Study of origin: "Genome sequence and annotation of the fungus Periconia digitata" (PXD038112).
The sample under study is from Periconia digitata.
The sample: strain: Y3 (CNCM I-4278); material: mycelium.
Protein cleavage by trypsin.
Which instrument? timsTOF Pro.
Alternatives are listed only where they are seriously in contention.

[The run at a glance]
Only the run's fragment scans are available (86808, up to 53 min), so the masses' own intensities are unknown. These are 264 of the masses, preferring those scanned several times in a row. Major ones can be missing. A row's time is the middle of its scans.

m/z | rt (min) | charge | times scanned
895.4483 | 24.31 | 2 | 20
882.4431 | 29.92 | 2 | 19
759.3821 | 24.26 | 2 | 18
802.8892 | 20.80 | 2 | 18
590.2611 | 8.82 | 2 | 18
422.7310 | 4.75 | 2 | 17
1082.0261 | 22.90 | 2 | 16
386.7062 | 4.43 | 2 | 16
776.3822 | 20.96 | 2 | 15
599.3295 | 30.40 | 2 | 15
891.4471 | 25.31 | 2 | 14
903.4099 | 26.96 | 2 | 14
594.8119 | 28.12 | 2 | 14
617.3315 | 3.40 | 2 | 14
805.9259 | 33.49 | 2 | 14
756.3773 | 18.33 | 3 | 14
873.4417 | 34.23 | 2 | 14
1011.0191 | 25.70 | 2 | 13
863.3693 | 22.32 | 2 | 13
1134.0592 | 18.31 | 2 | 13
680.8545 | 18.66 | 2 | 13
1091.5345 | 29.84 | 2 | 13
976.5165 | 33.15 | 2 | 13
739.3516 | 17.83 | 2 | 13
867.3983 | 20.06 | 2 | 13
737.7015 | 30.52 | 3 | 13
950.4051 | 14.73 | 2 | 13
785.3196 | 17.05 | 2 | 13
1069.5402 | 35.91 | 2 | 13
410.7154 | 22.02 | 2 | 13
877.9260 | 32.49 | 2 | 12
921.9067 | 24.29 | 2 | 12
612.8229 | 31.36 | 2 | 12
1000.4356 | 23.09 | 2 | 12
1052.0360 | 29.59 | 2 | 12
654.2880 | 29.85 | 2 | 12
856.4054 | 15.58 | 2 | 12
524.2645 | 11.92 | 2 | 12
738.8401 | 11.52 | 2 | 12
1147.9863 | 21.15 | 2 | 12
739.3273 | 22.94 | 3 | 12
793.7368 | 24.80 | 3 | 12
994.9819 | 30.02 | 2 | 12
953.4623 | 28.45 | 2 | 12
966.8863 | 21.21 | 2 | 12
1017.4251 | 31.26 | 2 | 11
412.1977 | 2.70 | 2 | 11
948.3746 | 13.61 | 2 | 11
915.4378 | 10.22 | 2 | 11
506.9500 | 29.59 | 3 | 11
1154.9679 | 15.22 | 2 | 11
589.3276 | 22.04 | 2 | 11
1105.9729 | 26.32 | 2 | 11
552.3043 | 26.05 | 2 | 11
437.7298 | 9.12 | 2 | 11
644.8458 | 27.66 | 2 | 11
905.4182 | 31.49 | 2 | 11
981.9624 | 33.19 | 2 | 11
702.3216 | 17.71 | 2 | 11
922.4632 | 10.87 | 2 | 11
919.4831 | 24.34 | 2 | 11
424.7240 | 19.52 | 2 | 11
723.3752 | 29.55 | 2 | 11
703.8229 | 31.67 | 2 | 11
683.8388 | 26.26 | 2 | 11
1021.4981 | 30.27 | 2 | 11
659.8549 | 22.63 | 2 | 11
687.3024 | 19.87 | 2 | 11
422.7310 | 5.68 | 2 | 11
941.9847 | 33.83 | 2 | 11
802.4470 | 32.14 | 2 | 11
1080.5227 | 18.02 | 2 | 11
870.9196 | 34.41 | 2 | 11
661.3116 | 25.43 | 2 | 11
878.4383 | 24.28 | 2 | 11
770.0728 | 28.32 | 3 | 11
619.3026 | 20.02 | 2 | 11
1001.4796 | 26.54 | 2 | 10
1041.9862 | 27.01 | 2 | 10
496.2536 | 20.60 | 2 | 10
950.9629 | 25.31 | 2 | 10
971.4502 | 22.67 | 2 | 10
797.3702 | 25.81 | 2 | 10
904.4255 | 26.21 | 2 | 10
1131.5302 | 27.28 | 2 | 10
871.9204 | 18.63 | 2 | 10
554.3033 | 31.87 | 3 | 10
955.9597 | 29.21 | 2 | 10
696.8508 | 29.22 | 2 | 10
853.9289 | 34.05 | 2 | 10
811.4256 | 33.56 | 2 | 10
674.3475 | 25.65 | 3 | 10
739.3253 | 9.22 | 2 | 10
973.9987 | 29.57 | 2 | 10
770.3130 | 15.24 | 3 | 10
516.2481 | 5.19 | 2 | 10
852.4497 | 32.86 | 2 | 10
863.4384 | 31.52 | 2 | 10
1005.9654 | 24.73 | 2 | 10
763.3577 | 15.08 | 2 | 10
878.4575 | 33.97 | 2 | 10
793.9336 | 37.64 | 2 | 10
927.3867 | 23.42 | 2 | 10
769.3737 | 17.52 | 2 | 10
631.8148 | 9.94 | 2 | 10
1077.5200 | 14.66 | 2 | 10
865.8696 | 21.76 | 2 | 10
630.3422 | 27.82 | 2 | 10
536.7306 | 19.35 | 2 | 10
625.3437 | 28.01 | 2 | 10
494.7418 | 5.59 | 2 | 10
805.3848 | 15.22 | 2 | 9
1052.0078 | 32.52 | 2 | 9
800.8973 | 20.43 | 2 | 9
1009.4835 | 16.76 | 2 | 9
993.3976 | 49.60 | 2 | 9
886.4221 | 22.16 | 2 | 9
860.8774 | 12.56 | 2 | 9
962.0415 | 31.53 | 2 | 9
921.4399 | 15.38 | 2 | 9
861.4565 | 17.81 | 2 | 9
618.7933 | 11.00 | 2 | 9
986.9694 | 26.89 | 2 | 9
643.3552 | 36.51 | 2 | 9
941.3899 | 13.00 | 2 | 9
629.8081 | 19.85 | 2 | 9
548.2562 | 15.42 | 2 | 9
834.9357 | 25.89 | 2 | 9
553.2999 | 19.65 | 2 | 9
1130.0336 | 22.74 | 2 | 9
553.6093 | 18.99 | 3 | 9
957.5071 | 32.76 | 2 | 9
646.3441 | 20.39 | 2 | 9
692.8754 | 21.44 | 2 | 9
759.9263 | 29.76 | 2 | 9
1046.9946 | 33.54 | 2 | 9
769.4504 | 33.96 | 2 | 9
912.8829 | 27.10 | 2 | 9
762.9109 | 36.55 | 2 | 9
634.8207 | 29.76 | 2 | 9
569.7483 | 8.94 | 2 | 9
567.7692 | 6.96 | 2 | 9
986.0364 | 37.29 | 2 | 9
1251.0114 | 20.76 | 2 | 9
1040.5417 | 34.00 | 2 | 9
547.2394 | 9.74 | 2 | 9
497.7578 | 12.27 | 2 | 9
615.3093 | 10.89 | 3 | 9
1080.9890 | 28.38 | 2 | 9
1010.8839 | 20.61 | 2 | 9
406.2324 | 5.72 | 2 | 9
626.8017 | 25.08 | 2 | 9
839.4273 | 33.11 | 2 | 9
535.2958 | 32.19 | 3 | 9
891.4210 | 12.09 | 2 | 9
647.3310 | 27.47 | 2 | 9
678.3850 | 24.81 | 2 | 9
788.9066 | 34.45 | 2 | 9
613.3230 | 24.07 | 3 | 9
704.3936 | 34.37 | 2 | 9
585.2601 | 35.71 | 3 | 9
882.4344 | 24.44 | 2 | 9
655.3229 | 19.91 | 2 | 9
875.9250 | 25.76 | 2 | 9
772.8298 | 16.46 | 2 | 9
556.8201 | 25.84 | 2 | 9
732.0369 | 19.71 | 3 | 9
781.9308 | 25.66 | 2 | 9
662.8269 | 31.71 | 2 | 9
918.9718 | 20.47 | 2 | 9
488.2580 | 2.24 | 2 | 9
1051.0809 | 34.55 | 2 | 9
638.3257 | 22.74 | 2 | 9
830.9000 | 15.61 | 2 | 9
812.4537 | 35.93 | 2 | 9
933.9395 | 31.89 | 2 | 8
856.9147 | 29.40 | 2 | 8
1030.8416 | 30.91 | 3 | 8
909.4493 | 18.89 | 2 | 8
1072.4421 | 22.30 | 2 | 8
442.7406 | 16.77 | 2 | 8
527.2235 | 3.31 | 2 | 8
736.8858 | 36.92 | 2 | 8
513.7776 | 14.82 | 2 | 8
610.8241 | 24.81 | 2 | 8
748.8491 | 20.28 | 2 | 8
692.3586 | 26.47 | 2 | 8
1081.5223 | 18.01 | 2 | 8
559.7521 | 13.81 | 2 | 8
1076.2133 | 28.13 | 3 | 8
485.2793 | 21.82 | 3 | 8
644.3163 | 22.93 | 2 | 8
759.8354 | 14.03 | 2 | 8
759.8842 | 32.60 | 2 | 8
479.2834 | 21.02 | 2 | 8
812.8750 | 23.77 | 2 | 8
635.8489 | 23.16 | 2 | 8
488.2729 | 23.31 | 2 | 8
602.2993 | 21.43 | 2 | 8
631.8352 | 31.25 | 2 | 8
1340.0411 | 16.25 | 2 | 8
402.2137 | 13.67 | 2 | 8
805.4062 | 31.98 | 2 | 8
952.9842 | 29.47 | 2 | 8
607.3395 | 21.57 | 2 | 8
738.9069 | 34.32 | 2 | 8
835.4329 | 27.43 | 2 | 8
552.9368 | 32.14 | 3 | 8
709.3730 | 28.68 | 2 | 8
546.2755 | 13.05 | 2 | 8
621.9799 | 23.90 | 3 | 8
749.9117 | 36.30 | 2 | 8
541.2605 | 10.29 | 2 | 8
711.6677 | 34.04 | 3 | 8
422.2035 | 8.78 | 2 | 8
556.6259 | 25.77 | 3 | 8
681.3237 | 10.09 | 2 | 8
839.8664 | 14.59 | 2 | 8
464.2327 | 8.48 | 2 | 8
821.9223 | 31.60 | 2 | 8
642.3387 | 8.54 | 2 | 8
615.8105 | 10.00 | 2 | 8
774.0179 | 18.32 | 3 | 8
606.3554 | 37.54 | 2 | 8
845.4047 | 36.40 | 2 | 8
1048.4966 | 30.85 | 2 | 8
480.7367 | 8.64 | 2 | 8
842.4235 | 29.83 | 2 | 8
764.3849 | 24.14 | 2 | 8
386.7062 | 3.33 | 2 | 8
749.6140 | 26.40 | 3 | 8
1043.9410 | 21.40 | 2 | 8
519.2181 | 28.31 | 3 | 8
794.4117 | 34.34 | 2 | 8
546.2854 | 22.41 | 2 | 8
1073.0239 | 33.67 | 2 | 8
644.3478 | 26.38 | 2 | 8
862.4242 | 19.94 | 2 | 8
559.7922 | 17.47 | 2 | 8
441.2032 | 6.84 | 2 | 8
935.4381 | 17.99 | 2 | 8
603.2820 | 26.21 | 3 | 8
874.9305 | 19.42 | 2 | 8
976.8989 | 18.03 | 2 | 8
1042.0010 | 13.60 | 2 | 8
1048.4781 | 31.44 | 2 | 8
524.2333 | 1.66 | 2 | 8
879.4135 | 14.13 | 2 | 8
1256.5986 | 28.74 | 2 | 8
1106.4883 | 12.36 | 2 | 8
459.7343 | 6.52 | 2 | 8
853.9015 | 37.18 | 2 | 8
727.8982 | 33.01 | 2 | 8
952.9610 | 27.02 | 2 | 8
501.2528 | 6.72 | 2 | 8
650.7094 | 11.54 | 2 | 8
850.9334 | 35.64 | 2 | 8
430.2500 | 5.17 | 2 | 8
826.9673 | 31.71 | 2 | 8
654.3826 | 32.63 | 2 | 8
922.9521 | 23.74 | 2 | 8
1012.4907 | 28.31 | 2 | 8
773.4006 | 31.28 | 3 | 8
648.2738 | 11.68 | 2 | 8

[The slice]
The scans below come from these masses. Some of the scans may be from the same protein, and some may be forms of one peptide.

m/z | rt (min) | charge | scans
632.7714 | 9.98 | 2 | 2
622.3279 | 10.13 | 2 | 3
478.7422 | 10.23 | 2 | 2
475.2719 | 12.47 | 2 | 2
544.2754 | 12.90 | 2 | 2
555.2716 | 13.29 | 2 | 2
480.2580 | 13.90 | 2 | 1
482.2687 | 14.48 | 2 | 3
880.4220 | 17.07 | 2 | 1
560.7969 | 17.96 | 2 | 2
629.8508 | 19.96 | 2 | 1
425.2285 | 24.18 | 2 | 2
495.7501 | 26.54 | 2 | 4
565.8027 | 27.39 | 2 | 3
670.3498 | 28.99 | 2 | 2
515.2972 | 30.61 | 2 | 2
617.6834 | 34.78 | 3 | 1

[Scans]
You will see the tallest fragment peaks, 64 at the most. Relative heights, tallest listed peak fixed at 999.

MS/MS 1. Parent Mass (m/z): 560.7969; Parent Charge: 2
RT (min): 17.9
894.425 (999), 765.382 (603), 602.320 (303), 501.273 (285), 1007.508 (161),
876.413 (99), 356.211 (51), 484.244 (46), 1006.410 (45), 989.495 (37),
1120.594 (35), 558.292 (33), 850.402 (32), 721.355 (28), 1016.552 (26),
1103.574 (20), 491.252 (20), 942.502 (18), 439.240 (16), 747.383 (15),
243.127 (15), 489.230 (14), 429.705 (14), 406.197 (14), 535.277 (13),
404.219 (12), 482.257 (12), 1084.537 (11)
Ranking:
- LLEYTPTQR [99%]
Peak assignments: 404.219 is y3 +TQR, 501.273 is y4 +P, 602.320 is y5 +T, 765.382 is y6 +Y, 894.425 is y7 +E, 1007.508 is y8 +L, 356.211 is b3 +LLE, 484.244 is y4-17, 876.413 is y7-18, 989.495 is y8-18, 1120.594 is precursor

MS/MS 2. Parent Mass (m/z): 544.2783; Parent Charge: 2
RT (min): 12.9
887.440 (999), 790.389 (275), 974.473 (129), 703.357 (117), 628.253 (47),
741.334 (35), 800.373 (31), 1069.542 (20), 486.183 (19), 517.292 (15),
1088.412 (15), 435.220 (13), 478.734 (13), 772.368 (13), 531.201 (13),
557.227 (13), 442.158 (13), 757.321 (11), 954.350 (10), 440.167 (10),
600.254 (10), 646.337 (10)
Ranking:
- LSPSGEDAAIK [99%]
Peak assignments: 517.292 is y5, 646.337 is y6 +E, 703.357 is y7 +G, 790.389 is y8 +S, 887.440 is y9 +P, 974.473 is y10 +S, 435.220 is y9-18^2+, 478.734 is y10-18^2+, 486.183 is internal PSGED

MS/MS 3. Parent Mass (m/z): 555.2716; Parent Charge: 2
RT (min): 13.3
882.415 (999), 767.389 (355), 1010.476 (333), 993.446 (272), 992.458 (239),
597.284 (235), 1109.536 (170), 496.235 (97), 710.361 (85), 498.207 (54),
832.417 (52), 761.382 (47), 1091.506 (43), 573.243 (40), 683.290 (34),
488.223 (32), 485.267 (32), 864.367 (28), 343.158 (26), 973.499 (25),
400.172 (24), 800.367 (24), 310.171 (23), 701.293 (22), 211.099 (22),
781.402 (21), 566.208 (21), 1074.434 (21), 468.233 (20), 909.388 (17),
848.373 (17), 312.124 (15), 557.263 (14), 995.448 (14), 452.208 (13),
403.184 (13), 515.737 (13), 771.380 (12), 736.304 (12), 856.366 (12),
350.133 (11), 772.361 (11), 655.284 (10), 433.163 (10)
Ranking:
- VQDGLTGEYK [99%]
Peak assignments: 310.171 is y2 +YK, 496.235 is y4 +GE, 597.284 is y5 +T, 710.361 is y6 +L, 767.389 is y7 +G, 882.415 is y8 +D, 1010.476 is y9 +Q, 343.158 is b3 +VQD, 400.172 is b4 +G, 800.367 is b8, 992.458 is y9-18, 993.446 is y9-17, 1109.536 is precursor, 350.133 is internal GEY

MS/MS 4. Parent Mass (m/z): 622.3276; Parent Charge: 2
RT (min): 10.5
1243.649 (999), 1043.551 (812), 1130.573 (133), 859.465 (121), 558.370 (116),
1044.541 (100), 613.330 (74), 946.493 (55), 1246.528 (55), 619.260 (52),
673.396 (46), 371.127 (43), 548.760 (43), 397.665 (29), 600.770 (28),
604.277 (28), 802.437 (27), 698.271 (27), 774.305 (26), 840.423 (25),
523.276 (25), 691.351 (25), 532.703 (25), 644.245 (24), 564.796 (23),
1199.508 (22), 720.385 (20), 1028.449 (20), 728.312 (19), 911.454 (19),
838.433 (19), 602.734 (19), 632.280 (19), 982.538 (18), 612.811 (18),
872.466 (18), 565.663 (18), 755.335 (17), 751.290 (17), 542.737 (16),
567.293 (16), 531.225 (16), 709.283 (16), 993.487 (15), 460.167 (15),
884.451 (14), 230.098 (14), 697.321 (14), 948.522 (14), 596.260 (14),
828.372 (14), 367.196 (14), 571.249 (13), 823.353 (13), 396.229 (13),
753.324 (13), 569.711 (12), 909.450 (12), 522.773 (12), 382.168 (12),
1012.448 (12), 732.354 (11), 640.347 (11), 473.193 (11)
Against scan 2, this peptide measures about 156.10 Da heavier. Shifted by that mass: scan 2's y5 to 673.396 (y6 here), y6 to 802.437 (y7 here), y7 to 859.465 (y8 here), y8 to 946.493 (y9 here), y9 to 1043.551 (y10 here).
Ranking:
- LSPSGEDAAIKR [99%]
Peak assignments: 558.370 is y5, 673.396 is y6 +D, 802.437 is y7 +E, 859.465 is y8 +G, 946.493 is y9 +S, 1043.551 is y10 +P, 1130.573 is y11 +S, 828.372 is b9, 367.196 is b4-18, 613.330 is precursor-18^2+

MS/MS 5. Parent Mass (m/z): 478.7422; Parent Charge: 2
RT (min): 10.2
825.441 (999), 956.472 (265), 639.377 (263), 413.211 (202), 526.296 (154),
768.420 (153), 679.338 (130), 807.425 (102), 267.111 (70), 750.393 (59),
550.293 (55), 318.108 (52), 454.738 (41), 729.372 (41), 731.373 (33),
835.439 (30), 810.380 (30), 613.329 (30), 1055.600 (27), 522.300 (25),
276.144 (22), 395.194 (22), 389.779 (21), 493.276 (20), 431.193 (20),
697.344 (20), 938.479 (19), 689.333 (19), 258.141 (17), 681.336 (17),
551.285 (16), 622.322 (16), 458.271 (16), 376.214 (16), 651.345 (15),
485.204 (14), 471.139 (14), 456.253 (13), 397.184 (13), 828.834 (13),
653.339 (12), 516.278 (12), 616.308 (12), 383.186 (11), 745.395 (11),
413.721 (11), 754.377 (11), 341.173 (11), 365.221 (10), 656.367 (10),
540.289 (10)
Ranking:
- MGEIIHEK [99%]
Peak assignments: 413.211 is y3 +HEK, 526.296 is y4 +I, 639.377 is y5 +I, 768.420 is y6 +E, 825.441 is y7 +G, 318.108 is b3 +MGE, 431.193 is b4 +I, 681.336 is b6 +IH, 341.173 is b6^2+, 810.380 is b7 +E, 258.141 is y2-18, 807.425 is y7-18, 653.339 is a6, 493.276 is internal EIIH

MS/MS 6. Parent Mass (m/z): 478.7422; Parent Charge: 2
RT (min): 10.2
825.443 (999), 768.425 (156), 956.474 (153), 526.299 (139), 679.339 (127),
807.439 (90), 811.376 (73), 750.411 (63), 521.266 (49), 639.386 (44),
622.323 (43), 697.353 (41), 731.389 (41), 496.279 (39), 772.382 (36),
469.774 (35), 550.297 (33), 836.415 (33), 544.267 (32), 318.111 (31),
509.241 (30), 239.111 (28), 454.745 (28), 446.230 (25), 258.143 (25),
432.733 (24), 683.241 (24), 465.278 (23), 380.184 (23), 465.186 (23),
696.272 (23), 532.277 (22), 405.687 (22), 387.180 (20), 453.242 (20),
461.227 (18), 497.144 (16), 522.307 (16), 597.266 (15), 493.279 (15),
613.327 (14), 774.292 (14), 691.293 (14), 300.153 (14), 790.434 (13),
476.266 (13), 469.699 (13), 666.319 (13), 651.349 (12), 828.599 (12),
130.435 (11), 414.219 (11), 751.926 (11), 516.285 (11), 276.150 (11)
The same precursor as scan 5 and at about the same time. Recurring here: scan 5's b3, y4, y5, y6 and y7.
Ranking:
- MGEIIHEK [99%]
Peak assignments: 276.150 is y2 +EK, 526.299 is y4 +IH, 639.386 is y5 +I, 768.425 is y6 +E, 825.443 is y7 +G, 318.111 is b3 +MGE, 405.687 is b7^2+, 258.143 is y2-18, 750.411 is y6-18, 807.439 is y7-18, 300.153 is internal GEI, 493.279 is internal EIIH

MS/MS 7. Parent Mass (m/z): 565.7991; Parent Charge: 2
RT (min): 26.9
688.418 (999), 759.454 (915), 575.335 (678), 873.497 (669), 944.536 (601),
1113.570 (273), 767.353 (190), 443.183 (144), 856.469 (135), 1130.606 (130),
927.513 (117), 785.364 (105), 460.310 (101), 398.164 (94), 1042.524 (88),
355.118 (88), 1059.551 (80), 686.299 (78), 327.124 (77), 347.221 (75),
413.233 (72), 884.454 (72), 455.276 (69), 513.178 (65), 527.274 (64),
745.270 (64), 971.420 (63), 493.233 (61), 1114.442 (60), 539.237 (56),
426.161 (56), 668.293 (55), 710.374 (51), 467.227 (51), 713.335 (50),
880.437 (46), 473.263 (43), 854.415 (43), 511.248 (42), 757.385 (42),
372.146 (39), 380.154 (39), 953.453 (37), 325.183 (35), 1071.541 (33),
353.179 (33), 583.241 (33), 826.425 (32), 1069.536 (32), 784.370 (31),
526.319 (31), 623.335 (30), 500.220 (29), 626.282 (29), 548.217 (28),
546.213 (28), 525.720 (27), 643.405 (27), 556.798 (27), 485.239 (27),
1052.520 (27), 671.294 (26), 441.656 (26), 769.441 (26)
Ranking:
- ADANAIDLISK [99%]
Peak assignments: 347.221 is y3 +ISK, 460.310 is y4 +L, 575.335 is y5 +D, 688.418 is y6 +I, 759.454 is y7 +A, 873.497 is y8 +N, 944.536 is y9 +A, 1059.551 is y10 +D, 372.146 is b4, 443.183 is b5 +A, 671.294 is b7 +ID, 784.370 is b8 +L, 856.469 is y8-17, 927.513 is y9-17, 1042.524 is y10-17, 355.118 is b4-17, 426.161 is b5-17, 539.237 is b6-17, 767.353 is b8-17, 880.437 is b9-17, 556.798 is precursor-18^2+, 413.233 is internal AIDL

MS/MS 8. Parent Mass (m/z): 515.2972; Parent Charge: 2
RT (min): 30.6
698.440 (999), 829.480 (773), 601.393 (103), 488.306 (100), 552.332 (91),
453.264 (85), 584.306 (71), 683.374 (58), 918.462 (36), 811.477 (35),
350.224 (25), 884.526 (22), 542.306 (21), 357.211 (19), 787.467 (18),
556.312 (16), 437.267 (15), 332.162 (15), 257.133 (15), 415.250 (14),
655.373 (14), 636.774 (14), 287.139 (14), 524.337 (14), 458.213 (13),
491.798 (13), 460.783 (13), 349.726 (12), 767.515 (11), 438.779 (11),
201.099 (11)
Ranking:
- TVMPILEVK [99%]
Peak assignments: 488.306 is y4, 601.393 is y5 +I, 698.440 is y6 +P, 349.726 is y6^2+, 829.480 is y7 +M, 415.250 is y7^2+, 332.162 is b3 +TVM, 542.306 is b5 +PI, 655.373 is b6 +L, 357.211 is y3-18, 811.477 is y7-18

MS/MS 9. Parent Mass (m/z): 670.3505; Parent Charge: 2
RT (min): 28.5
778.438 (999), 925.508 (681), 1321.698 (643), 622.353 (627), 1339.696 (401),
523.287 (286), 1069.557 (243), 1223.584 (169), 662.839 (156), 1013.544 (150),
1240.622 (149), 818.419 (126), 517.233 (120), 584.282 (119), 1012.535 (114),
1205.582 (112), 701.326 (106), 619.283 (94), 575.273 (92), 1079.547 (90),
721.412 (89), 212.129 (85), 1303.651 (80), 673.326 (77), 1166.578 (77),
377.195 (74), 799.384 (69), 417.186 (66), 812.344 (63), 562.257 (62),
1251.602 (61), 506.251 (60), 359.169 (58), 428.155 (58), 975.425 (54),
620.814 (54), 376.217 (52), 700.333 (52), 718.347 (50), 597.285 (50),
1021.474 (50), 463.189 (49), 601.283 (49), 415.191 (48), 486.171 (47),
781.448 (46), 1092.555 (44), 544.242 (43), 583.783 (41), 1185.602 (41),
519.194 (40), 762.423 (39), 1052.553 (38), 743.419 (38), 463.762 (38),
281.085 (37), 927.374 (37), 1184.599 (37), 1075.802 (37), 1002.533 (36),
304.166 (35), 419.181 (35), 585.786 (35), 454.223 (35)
Ranking:
- VGNGSFGVVFQTK [99%]
Peak assignments: 376.217 is y3 +QTK, 523.287 is y4 +F, 622.353 is y5 +V, 721.412 is y6 +V, 778.438 is y7 +G, 925.508 is y8 +F, 1012.535 is y9 +S, 1069.557 is y10 +G, 1240.622 is y12 +GN, 620.814 is y12^2+, 415.191 is b5, 562.257 is b6 +F, 619.283 is b7 +G, 718.347 is b8 +V, 1092.555 is b11 +VFQ, 506.251 is y4-17, 1166.578 is y11-17, 583.783 is y11-17^2+, 1223.584 is y12-17, 544.242 is b6-18, 700.333 is b8-18, 701.326 is b8-17, 1339.696 is precursor, 304.166 is internal FGV

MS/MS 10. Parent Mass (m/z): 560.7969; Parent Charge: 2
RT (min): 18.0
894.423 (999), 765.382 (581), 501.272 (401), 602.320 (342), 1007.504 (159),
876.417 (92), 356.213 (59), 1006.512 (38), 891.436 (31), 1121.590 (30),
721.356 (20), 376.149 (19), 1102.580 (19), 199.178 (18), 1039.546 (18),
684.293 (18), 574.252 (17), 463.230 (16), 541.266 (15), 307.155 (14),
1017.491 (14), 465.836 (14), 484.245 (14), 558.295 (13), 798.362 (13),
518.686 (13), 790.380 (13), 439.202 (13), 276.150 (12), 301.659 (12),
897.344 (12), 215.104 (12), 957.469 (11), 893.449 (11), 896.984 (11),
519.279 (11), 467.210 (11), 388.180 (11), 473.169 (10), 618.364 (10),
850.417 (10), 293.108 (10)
Same precursor as scan 1 and at about the same time. Shared peaks include scan 1's b3, y4, y5, y6, y7 and y8.
Ranking:
- LLEYTPTQR [99%]
Peak assignments: 501.272 is y4, 602.320 is y5 +T, 301.659 is y5^2+, 765.382 is y6 +Y, 894.423 is y7 +E, 1007.504 is y8 +L, 356.213 is b3 +LLE, 519.279 is b4 +Y, 484.245 is y4-17, 876.417 is y7-18, 439.202 is y7-17^2+, 199.178 is a2, 293.108 is internal EY

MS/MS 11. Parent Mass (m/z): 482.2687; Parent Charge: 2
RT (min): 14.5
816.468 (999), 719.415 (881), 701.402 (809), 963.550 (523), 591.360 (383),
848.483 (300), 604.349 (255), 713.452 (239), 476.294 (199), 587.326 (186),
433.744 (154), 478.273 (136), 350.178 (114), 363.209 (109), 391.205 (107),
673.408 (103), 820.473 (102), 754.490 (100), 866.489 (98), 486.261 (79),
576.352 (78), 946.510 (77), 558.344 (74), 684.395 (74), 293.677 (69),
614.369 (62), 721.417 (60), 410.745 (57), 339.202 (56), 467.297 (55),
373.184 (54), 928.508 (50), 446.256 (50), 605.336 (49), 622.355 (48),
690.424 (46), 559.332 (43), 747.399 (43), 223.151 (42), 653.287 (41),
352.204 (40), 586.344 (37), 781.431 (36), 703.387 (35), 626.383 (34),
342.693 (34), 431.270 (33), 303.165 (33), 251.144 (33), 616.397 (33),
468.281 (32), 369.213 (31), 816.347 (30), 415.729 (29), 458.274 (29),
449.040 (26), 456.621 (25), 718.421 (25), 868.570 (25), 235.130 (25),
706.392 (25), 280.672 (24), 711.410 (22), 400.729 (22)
Ranking:
- FPQIKPHP [99%]
Peak assignments: 350.178 is y3 +PHP, 478.273 is y4 +K, 591.360 is y5 +I, 719.415 is y6 +Q, 816.468 is y7 +P, 373.184 is b3 +FPQ, 486.261 is b4 +I, 614.369 is b5 +K, 711.410 is b6 +P, 848.483 is b7 +H, 415.729 is b7-18^2+, 458.274 is a4, 820.473 is a7, 339.202 is internal PQI, 363.209 is internal KPH, 467.297 is internal PQIK, 476.294 is internal IKPH, 701.402 is internal PQIKPH

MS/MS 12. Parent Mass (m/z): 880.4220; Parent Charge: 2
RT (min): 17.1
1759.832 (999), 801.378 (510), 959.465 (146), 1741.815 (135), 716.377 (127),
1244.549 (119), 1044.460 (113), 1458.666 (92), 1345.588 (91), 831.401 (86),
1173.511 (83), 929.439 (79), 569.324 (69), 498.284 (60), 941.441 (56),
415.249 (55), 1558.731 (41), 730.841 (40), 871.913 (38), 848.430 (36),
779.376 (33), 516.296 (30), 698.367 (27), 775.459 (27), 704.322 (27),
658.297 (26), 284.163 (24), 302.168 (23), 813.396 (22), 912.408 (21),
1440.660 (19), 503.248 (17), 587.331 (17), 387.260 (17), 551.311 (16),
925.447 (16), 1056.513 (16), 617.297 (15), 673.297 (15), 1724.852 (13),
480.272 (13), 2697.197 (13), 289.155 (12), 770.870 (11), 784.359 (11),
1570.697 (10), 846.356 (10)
Ranking:
- TTVLTAEDQPSNDVNR [99%]
Peak assignments: 289.155 is y2 +NR, 503.248 is y4 +DV, 617.297 is y5 +N, 704.322 is y6 +S, 801.378 is y7 +P, 929.439 is y8 +Q, 1044.460 is y9 +D, 1173.511 is y10 +E, 1244.549 is y11 +A, 1345.588 is y12 +T, 673.297 is y12^2+, 1458.666 is y13 +L, 779.376 is y14^2+ +V, 302.168 is b3 +TTV, 415.249 is b4 +L, 516.296 is b5 +T, 587.331 is b6 +A, 716.377 is b7 +E, 831.401 is b8 +D, 959.465 is b9 +Q, 1056.513 is b10 +P, 784.359 is y7-17, 912.408 is y8-17, 1440.660 is y13-18, 770.870 is y14-17^2+, 284.163 is b3-18, 498.284 is b5-18, 569.324 is b6-18, 698.367 is b7-18, 813.396 is b8-18, 941.441 is b9-18, 387.260 is a4, 871.913 is precursor-17^2+, 1759.832 is precursor

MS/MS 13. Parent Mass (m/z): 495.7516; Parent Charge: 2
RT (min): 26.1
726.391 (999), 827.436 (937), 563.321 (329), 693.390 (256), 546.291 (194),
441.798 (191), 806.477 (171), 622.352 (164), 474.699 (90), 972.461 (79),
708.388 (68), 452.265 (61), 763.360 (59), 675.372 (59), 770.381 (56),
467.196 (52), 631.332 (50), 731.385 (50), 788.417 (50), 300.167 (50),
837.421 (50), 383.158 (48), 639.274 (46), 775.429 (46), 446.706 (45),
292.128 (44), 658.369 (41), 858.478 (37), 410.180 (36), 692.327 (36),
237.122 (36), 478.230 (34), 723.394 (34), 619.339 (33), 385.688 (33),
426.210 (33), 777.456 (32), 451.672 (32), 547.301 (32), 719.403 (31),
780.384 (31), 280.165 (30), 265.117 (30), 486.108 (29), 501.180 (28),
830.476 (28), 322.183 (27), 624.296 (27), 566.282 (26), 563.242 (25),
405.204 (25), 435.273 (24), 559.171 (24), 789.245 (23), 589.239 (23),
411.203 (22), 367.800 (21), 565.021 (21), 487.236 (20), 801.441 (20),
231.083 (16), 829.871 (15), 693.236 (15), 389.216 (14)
Ranking:
- YTYQLFR [98%]
Peak assignments: 322.183 is y2 +FR, 435.273 is y3 +L, 563.321 is y4 +Q, 726.391 is y5 +Y, 827.436 is y6 +T, 265.117 is b2 +YT, 546.291 is y4-17, 237.122 is a2, 487.236 is precursor-17^2+, 292.128 is internal YQ, 389.216 is internal QLF

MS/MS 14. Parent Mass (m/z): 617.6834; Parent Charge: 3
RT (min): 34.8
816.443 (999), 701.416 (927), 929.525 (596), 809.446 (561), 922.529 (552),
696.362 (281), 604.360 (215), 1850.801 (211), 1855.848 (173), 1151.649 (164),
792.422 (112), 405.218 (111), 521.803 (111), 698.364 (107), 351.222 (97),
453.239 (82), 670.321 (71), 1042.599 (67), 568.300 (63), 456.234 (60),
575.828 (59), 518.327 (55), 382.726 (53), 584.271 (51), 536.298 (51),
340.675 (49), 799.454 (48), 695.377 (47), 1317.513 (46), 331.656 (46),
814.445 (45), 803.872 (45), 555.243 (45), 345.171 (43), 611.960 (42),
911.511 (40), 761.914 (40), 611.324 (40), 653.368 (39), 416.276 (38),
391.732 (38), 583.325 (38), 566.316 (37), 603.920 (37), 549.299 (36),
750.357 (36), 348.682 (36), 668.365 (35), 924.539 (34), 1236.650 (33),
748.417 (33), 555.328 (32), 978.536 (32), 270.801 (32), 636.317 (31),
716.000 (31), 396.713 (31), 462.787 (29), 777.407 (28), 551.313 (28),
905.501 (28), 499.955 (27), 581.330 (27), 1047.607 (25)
Ranking:
- DIKPQNLLLDPSTGVLK [90%]
Peak assignments: 416.276 is y4, 604.360 is y6 +ST, 701.416 is y7 +P, 816.443 is y8 +D, 929.525 is y9 +L, 1042.599 is y10 +L, 521.803 is y10^2+, 696.362 is b6, 348.682 is b6^2+, 809.446 is b7 +L, 922.529 is b8 +L, 575.828 is b10^2+ +LD, 911.511 is y9-18, 792.422 is b7-17, 396.713 is b7-17^2+, 905.501 is b8-17, 668.365 is a6, 453.239 is internal PQNL

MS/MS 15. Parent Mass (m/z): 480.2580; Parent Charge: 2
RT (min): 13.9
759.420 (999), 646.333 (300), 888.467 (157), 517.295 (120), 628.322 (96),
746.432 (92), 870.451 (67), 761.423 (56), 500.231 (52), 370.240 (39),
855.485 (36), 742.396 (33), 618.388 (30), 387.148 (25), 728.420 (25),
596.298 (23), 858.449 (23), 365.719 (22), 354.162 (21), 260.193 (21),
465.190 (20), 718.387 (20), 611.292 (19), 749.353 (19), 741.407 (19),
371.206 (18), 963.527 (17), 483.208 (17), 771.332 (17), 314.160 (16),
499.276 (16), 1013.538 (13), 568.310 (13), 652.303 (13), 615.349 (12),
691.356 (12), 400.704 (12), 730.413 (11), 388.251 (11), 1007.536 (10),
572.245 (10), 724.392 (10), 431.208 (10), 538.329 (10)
Ranking:
- EAELEQLK [25%]
- EALEEQLK [15%]
The peaks leave doubt about the order of one residue pair.
Peak assignments, taking the likeliest candidate: 260.193 is y2 +LK, 388.251 is y3 +Q, 517.295 is y4 +E, 759.420 is y6 +EL, 572.245 is b5, 370.240 is y3-18, 499.276 is y4-18, 741.407 is y6-18, 742.396 is y6-17, 371.206 is y6-18^2+, 500.231 is internal ELEQ

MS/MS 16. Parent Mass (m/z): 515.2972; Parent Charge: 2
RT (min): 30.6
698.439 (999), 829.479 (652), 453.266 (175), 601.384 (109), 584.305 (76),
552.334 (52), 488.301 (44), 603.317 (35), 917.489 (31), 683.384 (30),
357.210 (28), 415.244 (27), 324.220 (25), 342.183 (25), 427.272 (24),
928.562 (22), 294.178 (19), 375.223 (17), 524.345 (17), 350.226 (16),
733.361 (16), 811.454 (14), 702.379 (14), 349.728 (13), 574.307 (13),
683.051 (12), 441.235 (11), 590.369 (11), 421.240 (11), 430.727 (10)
Same precursor as scan 8 and at about the same time. The peaks in common include scan 8's y4, y5, y6, y6^2+, y7 and y7^2+.
Ranking:
- TVMPILEVK [99%]
Peak assignments: 375.223 is y3 +EVK, 488.301 is y4 +L, 601.384 is y5 +I, 698.439 is y6 +P, 349.728 is y6^2+, 829.479 is y7 +M, 415.244 is y7^2+, 928.562 is y8 +V, 357.210 is y3-18, 811.454 is y7-18, 342.183 is internal MPI, 453.266 is internal PILE, 552.334 is internal PILEV

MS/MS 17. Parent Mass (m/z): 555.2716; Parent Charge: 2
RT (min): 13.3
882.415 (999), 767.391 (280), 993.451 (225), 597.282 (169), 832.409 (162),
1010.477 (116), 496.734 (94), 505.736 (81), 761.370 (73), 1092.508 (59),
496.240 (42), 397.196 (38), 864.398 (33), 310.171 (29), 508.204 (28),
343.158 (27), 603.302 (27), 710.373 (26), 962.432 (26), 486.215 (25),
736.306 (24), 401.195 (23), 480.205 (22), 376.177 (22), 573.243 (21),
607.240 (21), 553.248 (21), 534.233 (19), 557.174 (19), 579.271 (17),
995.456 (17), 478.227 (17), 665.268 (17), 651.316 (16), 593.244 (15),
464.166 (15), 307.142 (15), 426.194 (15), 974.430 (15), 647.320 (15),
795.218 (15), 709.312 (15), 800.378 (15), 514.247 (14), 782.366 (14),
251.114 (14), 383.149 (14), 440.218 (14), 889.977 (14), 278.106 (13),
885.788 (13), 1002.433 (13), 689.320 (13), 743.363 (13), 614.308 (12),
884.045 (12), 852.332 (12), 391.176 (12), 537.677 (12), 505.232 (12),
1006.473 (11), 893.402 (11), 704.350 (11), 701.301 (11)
The same precursor as scan 3 and at about the same time. Recurring here: that scan's b8, y2, y4, y5, y6, y7, y8 and y9.
Ranking:
- VQDGLTGEYK [99%]
Peak assignments: 310.171 is y2 +YK, 496.240 is y4 +GE, 597.282 is y5 +T, 710.373 is y6 +L, 767.391 is y7 +G, 882.415 is y8 +D, 1010.477 is y9 +Q, 505.736 is y9^2+, 343.158 is b3 +VQD, 614.308 is b6 +GLT, 800.378 is b8 +GE, 478.227 is y4-18, 579.271 is y5-18, 864.398 is y8-18, 993.451 is y9-17, 496.734 is y9-18^2+, 383.149 is b4-17, 782.366 is b8-18

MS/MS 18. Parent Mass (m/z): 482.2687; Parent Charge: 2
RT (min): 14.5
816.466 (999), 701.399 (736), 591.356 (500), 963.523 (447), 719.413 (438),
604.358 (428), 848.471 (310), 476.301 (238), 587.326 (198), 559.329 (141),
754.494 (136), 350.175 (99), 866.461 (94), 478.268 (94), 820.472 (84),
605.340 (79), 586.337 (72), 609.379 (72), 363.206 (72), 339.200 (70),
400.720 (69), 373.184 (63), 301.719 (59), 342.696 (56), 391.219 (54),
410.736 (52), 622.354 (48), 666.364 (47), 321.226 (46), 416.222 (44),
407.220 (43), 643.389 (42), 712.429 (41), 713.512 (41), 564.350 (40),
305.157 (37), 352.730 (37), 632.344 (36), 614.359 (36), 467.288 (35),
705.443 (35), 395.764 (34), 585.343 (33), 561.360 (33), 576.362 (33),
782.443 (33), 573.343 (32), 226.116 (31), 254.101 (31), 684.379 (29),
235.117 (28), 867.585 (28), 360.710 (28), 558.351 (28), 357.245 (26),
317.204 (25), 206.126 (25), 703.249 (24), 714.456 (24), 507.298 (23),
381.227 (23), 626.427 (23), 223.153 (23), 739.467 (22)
The same precursor as scan 11 and at about the same time. The peaks in common include that scan's b3, b5, b7, y3, y4, y5, y6 and y7.
Ranking:
- FPQIKPHP [99%]
Peak assignments: 350.175 is y3 +PHP, 478.268 is y4 +K, 591.356 is y5 +I, 719.413 is y6 +Q, 816.466 is y7 +P, 373.184 is b3 +FPQ, 614.359 is b5 +IK, 848.471 is b7 +PH, 235.117 is y2-18, 416.222 is b7-17^2+, 820.472 is a7, 339.200 is internal PQI, 701.399 is internal PQIKPH

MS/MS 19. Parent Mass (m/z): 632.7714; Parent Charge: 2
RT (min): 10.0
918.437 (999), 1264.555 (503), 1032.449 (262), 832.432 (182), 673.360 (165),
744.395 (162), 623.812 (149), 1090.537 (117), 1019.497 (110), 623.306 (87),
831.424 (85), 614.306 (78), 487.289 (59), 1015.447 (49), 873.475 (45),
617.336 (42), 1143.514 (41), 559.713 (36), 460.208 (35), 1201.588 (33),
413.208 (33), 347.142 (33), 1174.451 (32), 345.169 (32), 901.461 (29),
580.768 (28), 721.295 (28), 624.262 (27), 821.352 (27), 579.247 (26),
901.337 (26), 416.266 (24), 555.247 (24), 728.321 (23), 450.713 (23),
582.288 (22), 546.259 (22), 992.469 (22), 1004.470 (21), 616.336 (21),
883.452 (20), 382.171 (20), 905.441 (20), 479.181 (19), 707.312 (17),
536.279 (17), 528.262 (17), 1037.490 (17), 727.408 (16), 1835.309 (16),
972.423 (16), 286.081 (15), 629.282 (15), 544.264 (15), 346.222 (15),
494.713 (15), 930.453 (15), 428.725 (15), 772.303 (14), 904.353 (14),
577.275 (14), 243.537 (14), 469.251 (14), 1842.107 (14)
Ranking:
- TMNPNYMEHK [90%]
Peak assignments: 413.208 is y3 +EHK, 544.264 is y4 +M, 707.312 is y5 +Y, 821.352 is y6 +N, 1032.449 is y8 +NP, 347.142 is b3 +TMN, 721.295 is b6 +PNY, 559.713 is b9^2+ +MEH, 450.713 is y7-18^2+, 1015.447 is y8-17, 624.262 is precursor-17^2+
Further peaks fit a co-eluting peptide: TAATSSAGEAAAVR (2+), giving 616.336 is y6, 673.360 is y7, 744.395 is y8, 831.424 is y9, 1019.497 is y11, 1090.537 is y12

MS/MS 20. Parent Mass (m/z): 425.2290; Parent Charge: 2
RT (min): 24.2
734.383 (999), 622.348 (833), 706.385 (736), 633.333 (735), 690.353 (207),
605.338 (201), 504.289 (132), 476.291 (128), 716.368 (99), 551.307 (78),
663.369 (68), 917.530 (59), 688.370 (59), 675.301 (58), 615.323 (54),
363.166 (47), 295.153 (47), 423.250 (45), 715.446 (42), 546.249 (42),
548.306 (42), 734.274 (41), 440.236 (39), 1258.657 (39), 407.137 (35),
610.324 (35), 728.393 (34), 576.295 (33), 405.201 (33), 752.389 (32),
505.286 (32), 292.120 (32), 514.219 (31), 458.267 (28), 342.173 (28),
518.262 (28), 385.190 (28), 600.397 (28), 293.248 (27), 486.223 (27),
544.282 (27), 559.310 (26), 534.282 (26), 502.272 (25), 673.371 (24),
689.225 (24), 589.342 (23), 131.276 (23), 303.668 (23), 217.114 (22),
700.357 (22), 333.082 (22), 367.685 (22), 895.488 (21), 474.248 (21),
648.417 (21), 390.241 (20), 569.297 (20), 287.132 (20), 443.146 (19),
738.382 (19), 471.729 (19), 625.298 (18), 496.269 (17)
Ranking: no reliable match

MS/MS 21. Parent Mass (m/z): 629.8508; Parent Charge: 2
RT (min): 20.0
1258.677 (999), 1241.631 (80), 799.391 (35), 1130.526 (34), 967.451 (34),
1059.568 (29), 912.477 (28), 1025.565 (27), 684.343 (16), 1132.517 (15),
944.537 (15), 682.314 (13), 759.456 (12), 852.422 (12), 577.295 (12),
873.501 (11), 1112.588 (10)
Against scan 7, the neutral mass is about 128.10 Da heavier. Shared peaks include scan 7's y7, y8, y9 and y10. Moved by the same mass: that scan's b7 to 799.391 (b8 here), b8 to 912.477 (b9 here).
Ranking:
- KADANAIDLISK [90%]
Peak assignments: 759.456 is y7, 873.501 is y8 +N, 944.537 is y9 +A, 1059.568 is y10 +D, 799.391 is b8, 912.477 is b9 +L, 1025.565 is b10 +I, 1112.588 is b11 +S

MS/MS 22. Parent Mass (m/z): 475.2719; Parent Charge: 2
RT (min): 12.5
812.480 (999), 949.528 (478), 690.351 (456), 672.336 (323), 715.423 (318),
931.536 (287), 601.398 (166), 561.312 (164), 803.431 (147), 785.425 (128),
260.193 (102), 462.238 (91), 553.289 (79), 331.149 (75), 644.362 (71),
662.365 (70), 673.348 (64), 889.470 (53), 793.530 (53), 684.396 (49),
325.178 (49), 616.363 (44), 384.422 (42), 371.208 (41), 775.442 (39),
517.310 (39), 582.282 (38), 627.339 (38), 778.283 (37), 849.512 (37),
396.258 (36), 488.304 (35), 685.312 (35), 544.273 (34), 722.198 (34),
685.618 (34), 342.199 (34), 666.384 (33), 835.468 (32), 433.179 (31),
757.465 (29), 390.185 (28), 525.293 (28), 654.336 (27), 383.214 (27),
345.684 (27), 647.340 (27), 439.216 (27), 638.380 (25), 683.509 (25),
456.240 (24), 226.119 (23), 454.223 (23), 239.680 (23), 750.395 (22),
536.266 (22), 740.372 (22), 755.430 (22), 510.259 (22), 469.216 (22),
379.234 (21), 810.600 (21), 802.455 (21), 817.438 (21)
Ranking:
- HPNIVELK [99%]
Peak assignments: 260.193 is y2 +LK, 488.304 is y4 +VE, 601.398 is y5 +I, 715.423 is y6 +N, 812.480 is y7 +P, 462.238 is b4, 561.312 is b5 +V, 690.351 is b6 +E, 345.684 is b6^2+, 803.431 is b7 +L, 331.149 is b3-18, 544.273 is b5-17, 672.336 is b6-18, 785.425 is b7-18, 775.442 is a7, 342.199 is internal IVE, 456.240 is internal NIVE, 553.289 is internal PNIVE

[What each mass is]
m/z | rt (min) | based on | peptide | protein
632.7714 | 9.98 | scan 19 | TMNPNYMEHK | Protein kinase domain-containing protein (A0A9W4UDX2)
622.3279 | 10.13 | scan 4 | LSPSGEDAAIKR | Protein kinase domain-containing protein (A0A9W4UDX2)
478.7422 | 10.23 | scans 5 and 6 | MGEIIHEK | Protein kinase domain-containing protein (A0A9W4UDX2)
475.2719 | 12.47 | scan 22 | HPNIVELK | Protein kinase domain-containing protein (A0A9W4UDX2)
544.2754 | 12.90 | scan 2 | LSPSGEDAAIK | Protein kinase domain-containing protein (A0A9W4UDX2)
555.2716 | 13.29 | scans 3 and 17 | VQDGLTGEYK | Protein kinase domain-containing protein (A0A9W4UDX2)
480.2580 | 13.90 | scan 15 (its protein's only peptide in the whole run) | EAELEQLK (only a guess) | Spindle-pole body protein (A0A9W4XNJ3), if the peptide is right (rests on one peptide)
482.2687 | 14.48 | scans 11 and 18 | FPQIKPHP | Protein kinase domain-containing protein (A0A9W4UDX2)
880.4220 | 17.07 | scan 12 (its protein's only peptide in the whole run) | TTVLTAEDQPSNDVNR | Uncharacterized protein (A0A9W4USZ4) (rests on one peptide)
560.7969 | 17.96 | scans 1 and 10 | LLEYTPTQR | Protein kinase domain-containing protein (A0A9W4UDX2)
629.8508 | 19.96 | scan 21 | KADANAIDLISK | Protein kinase domain-containing protein (A0A9W4UDX2)
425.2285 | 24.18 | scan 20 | unlabelled | -
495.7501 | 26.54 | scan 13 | YTYQLFR | Protein kinase domain-containing protein (A0A9W4UDX2)
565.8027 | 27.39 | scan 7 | ADANAIDLISK | Protein kinase domain-containing protein (A0A9W4UDX2)
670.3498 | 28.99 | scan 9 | VGNGSFGVVFQTK | Protein kinase domain-containing protein (A0A9W4UDX2)
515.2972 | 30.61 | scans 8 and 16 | TVMPILEVK | Protein kinase domain-containing protein (A0A9W4UDX2)
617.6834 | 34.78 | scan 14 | DIKPQNLLLDPSTGVLK | Protein kinase domain-containing protein (A0A9W4UDX2)

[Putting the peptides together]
- Scans 1, 2, 3, 4, 5, 6, 7, 8, 9, 10, 11, 13, 14, 16, 17, 18, 19, 21 and 22: 14 peptides of Protein kinase domain-containing protein (PDIGIT_LOCUS6275, A0A9W4UDX2). These scans cover residues 14-31, 41-65, 104-111, 149-157, 159-165, 179-195, 281-298 and 322-342 of its 388 residues.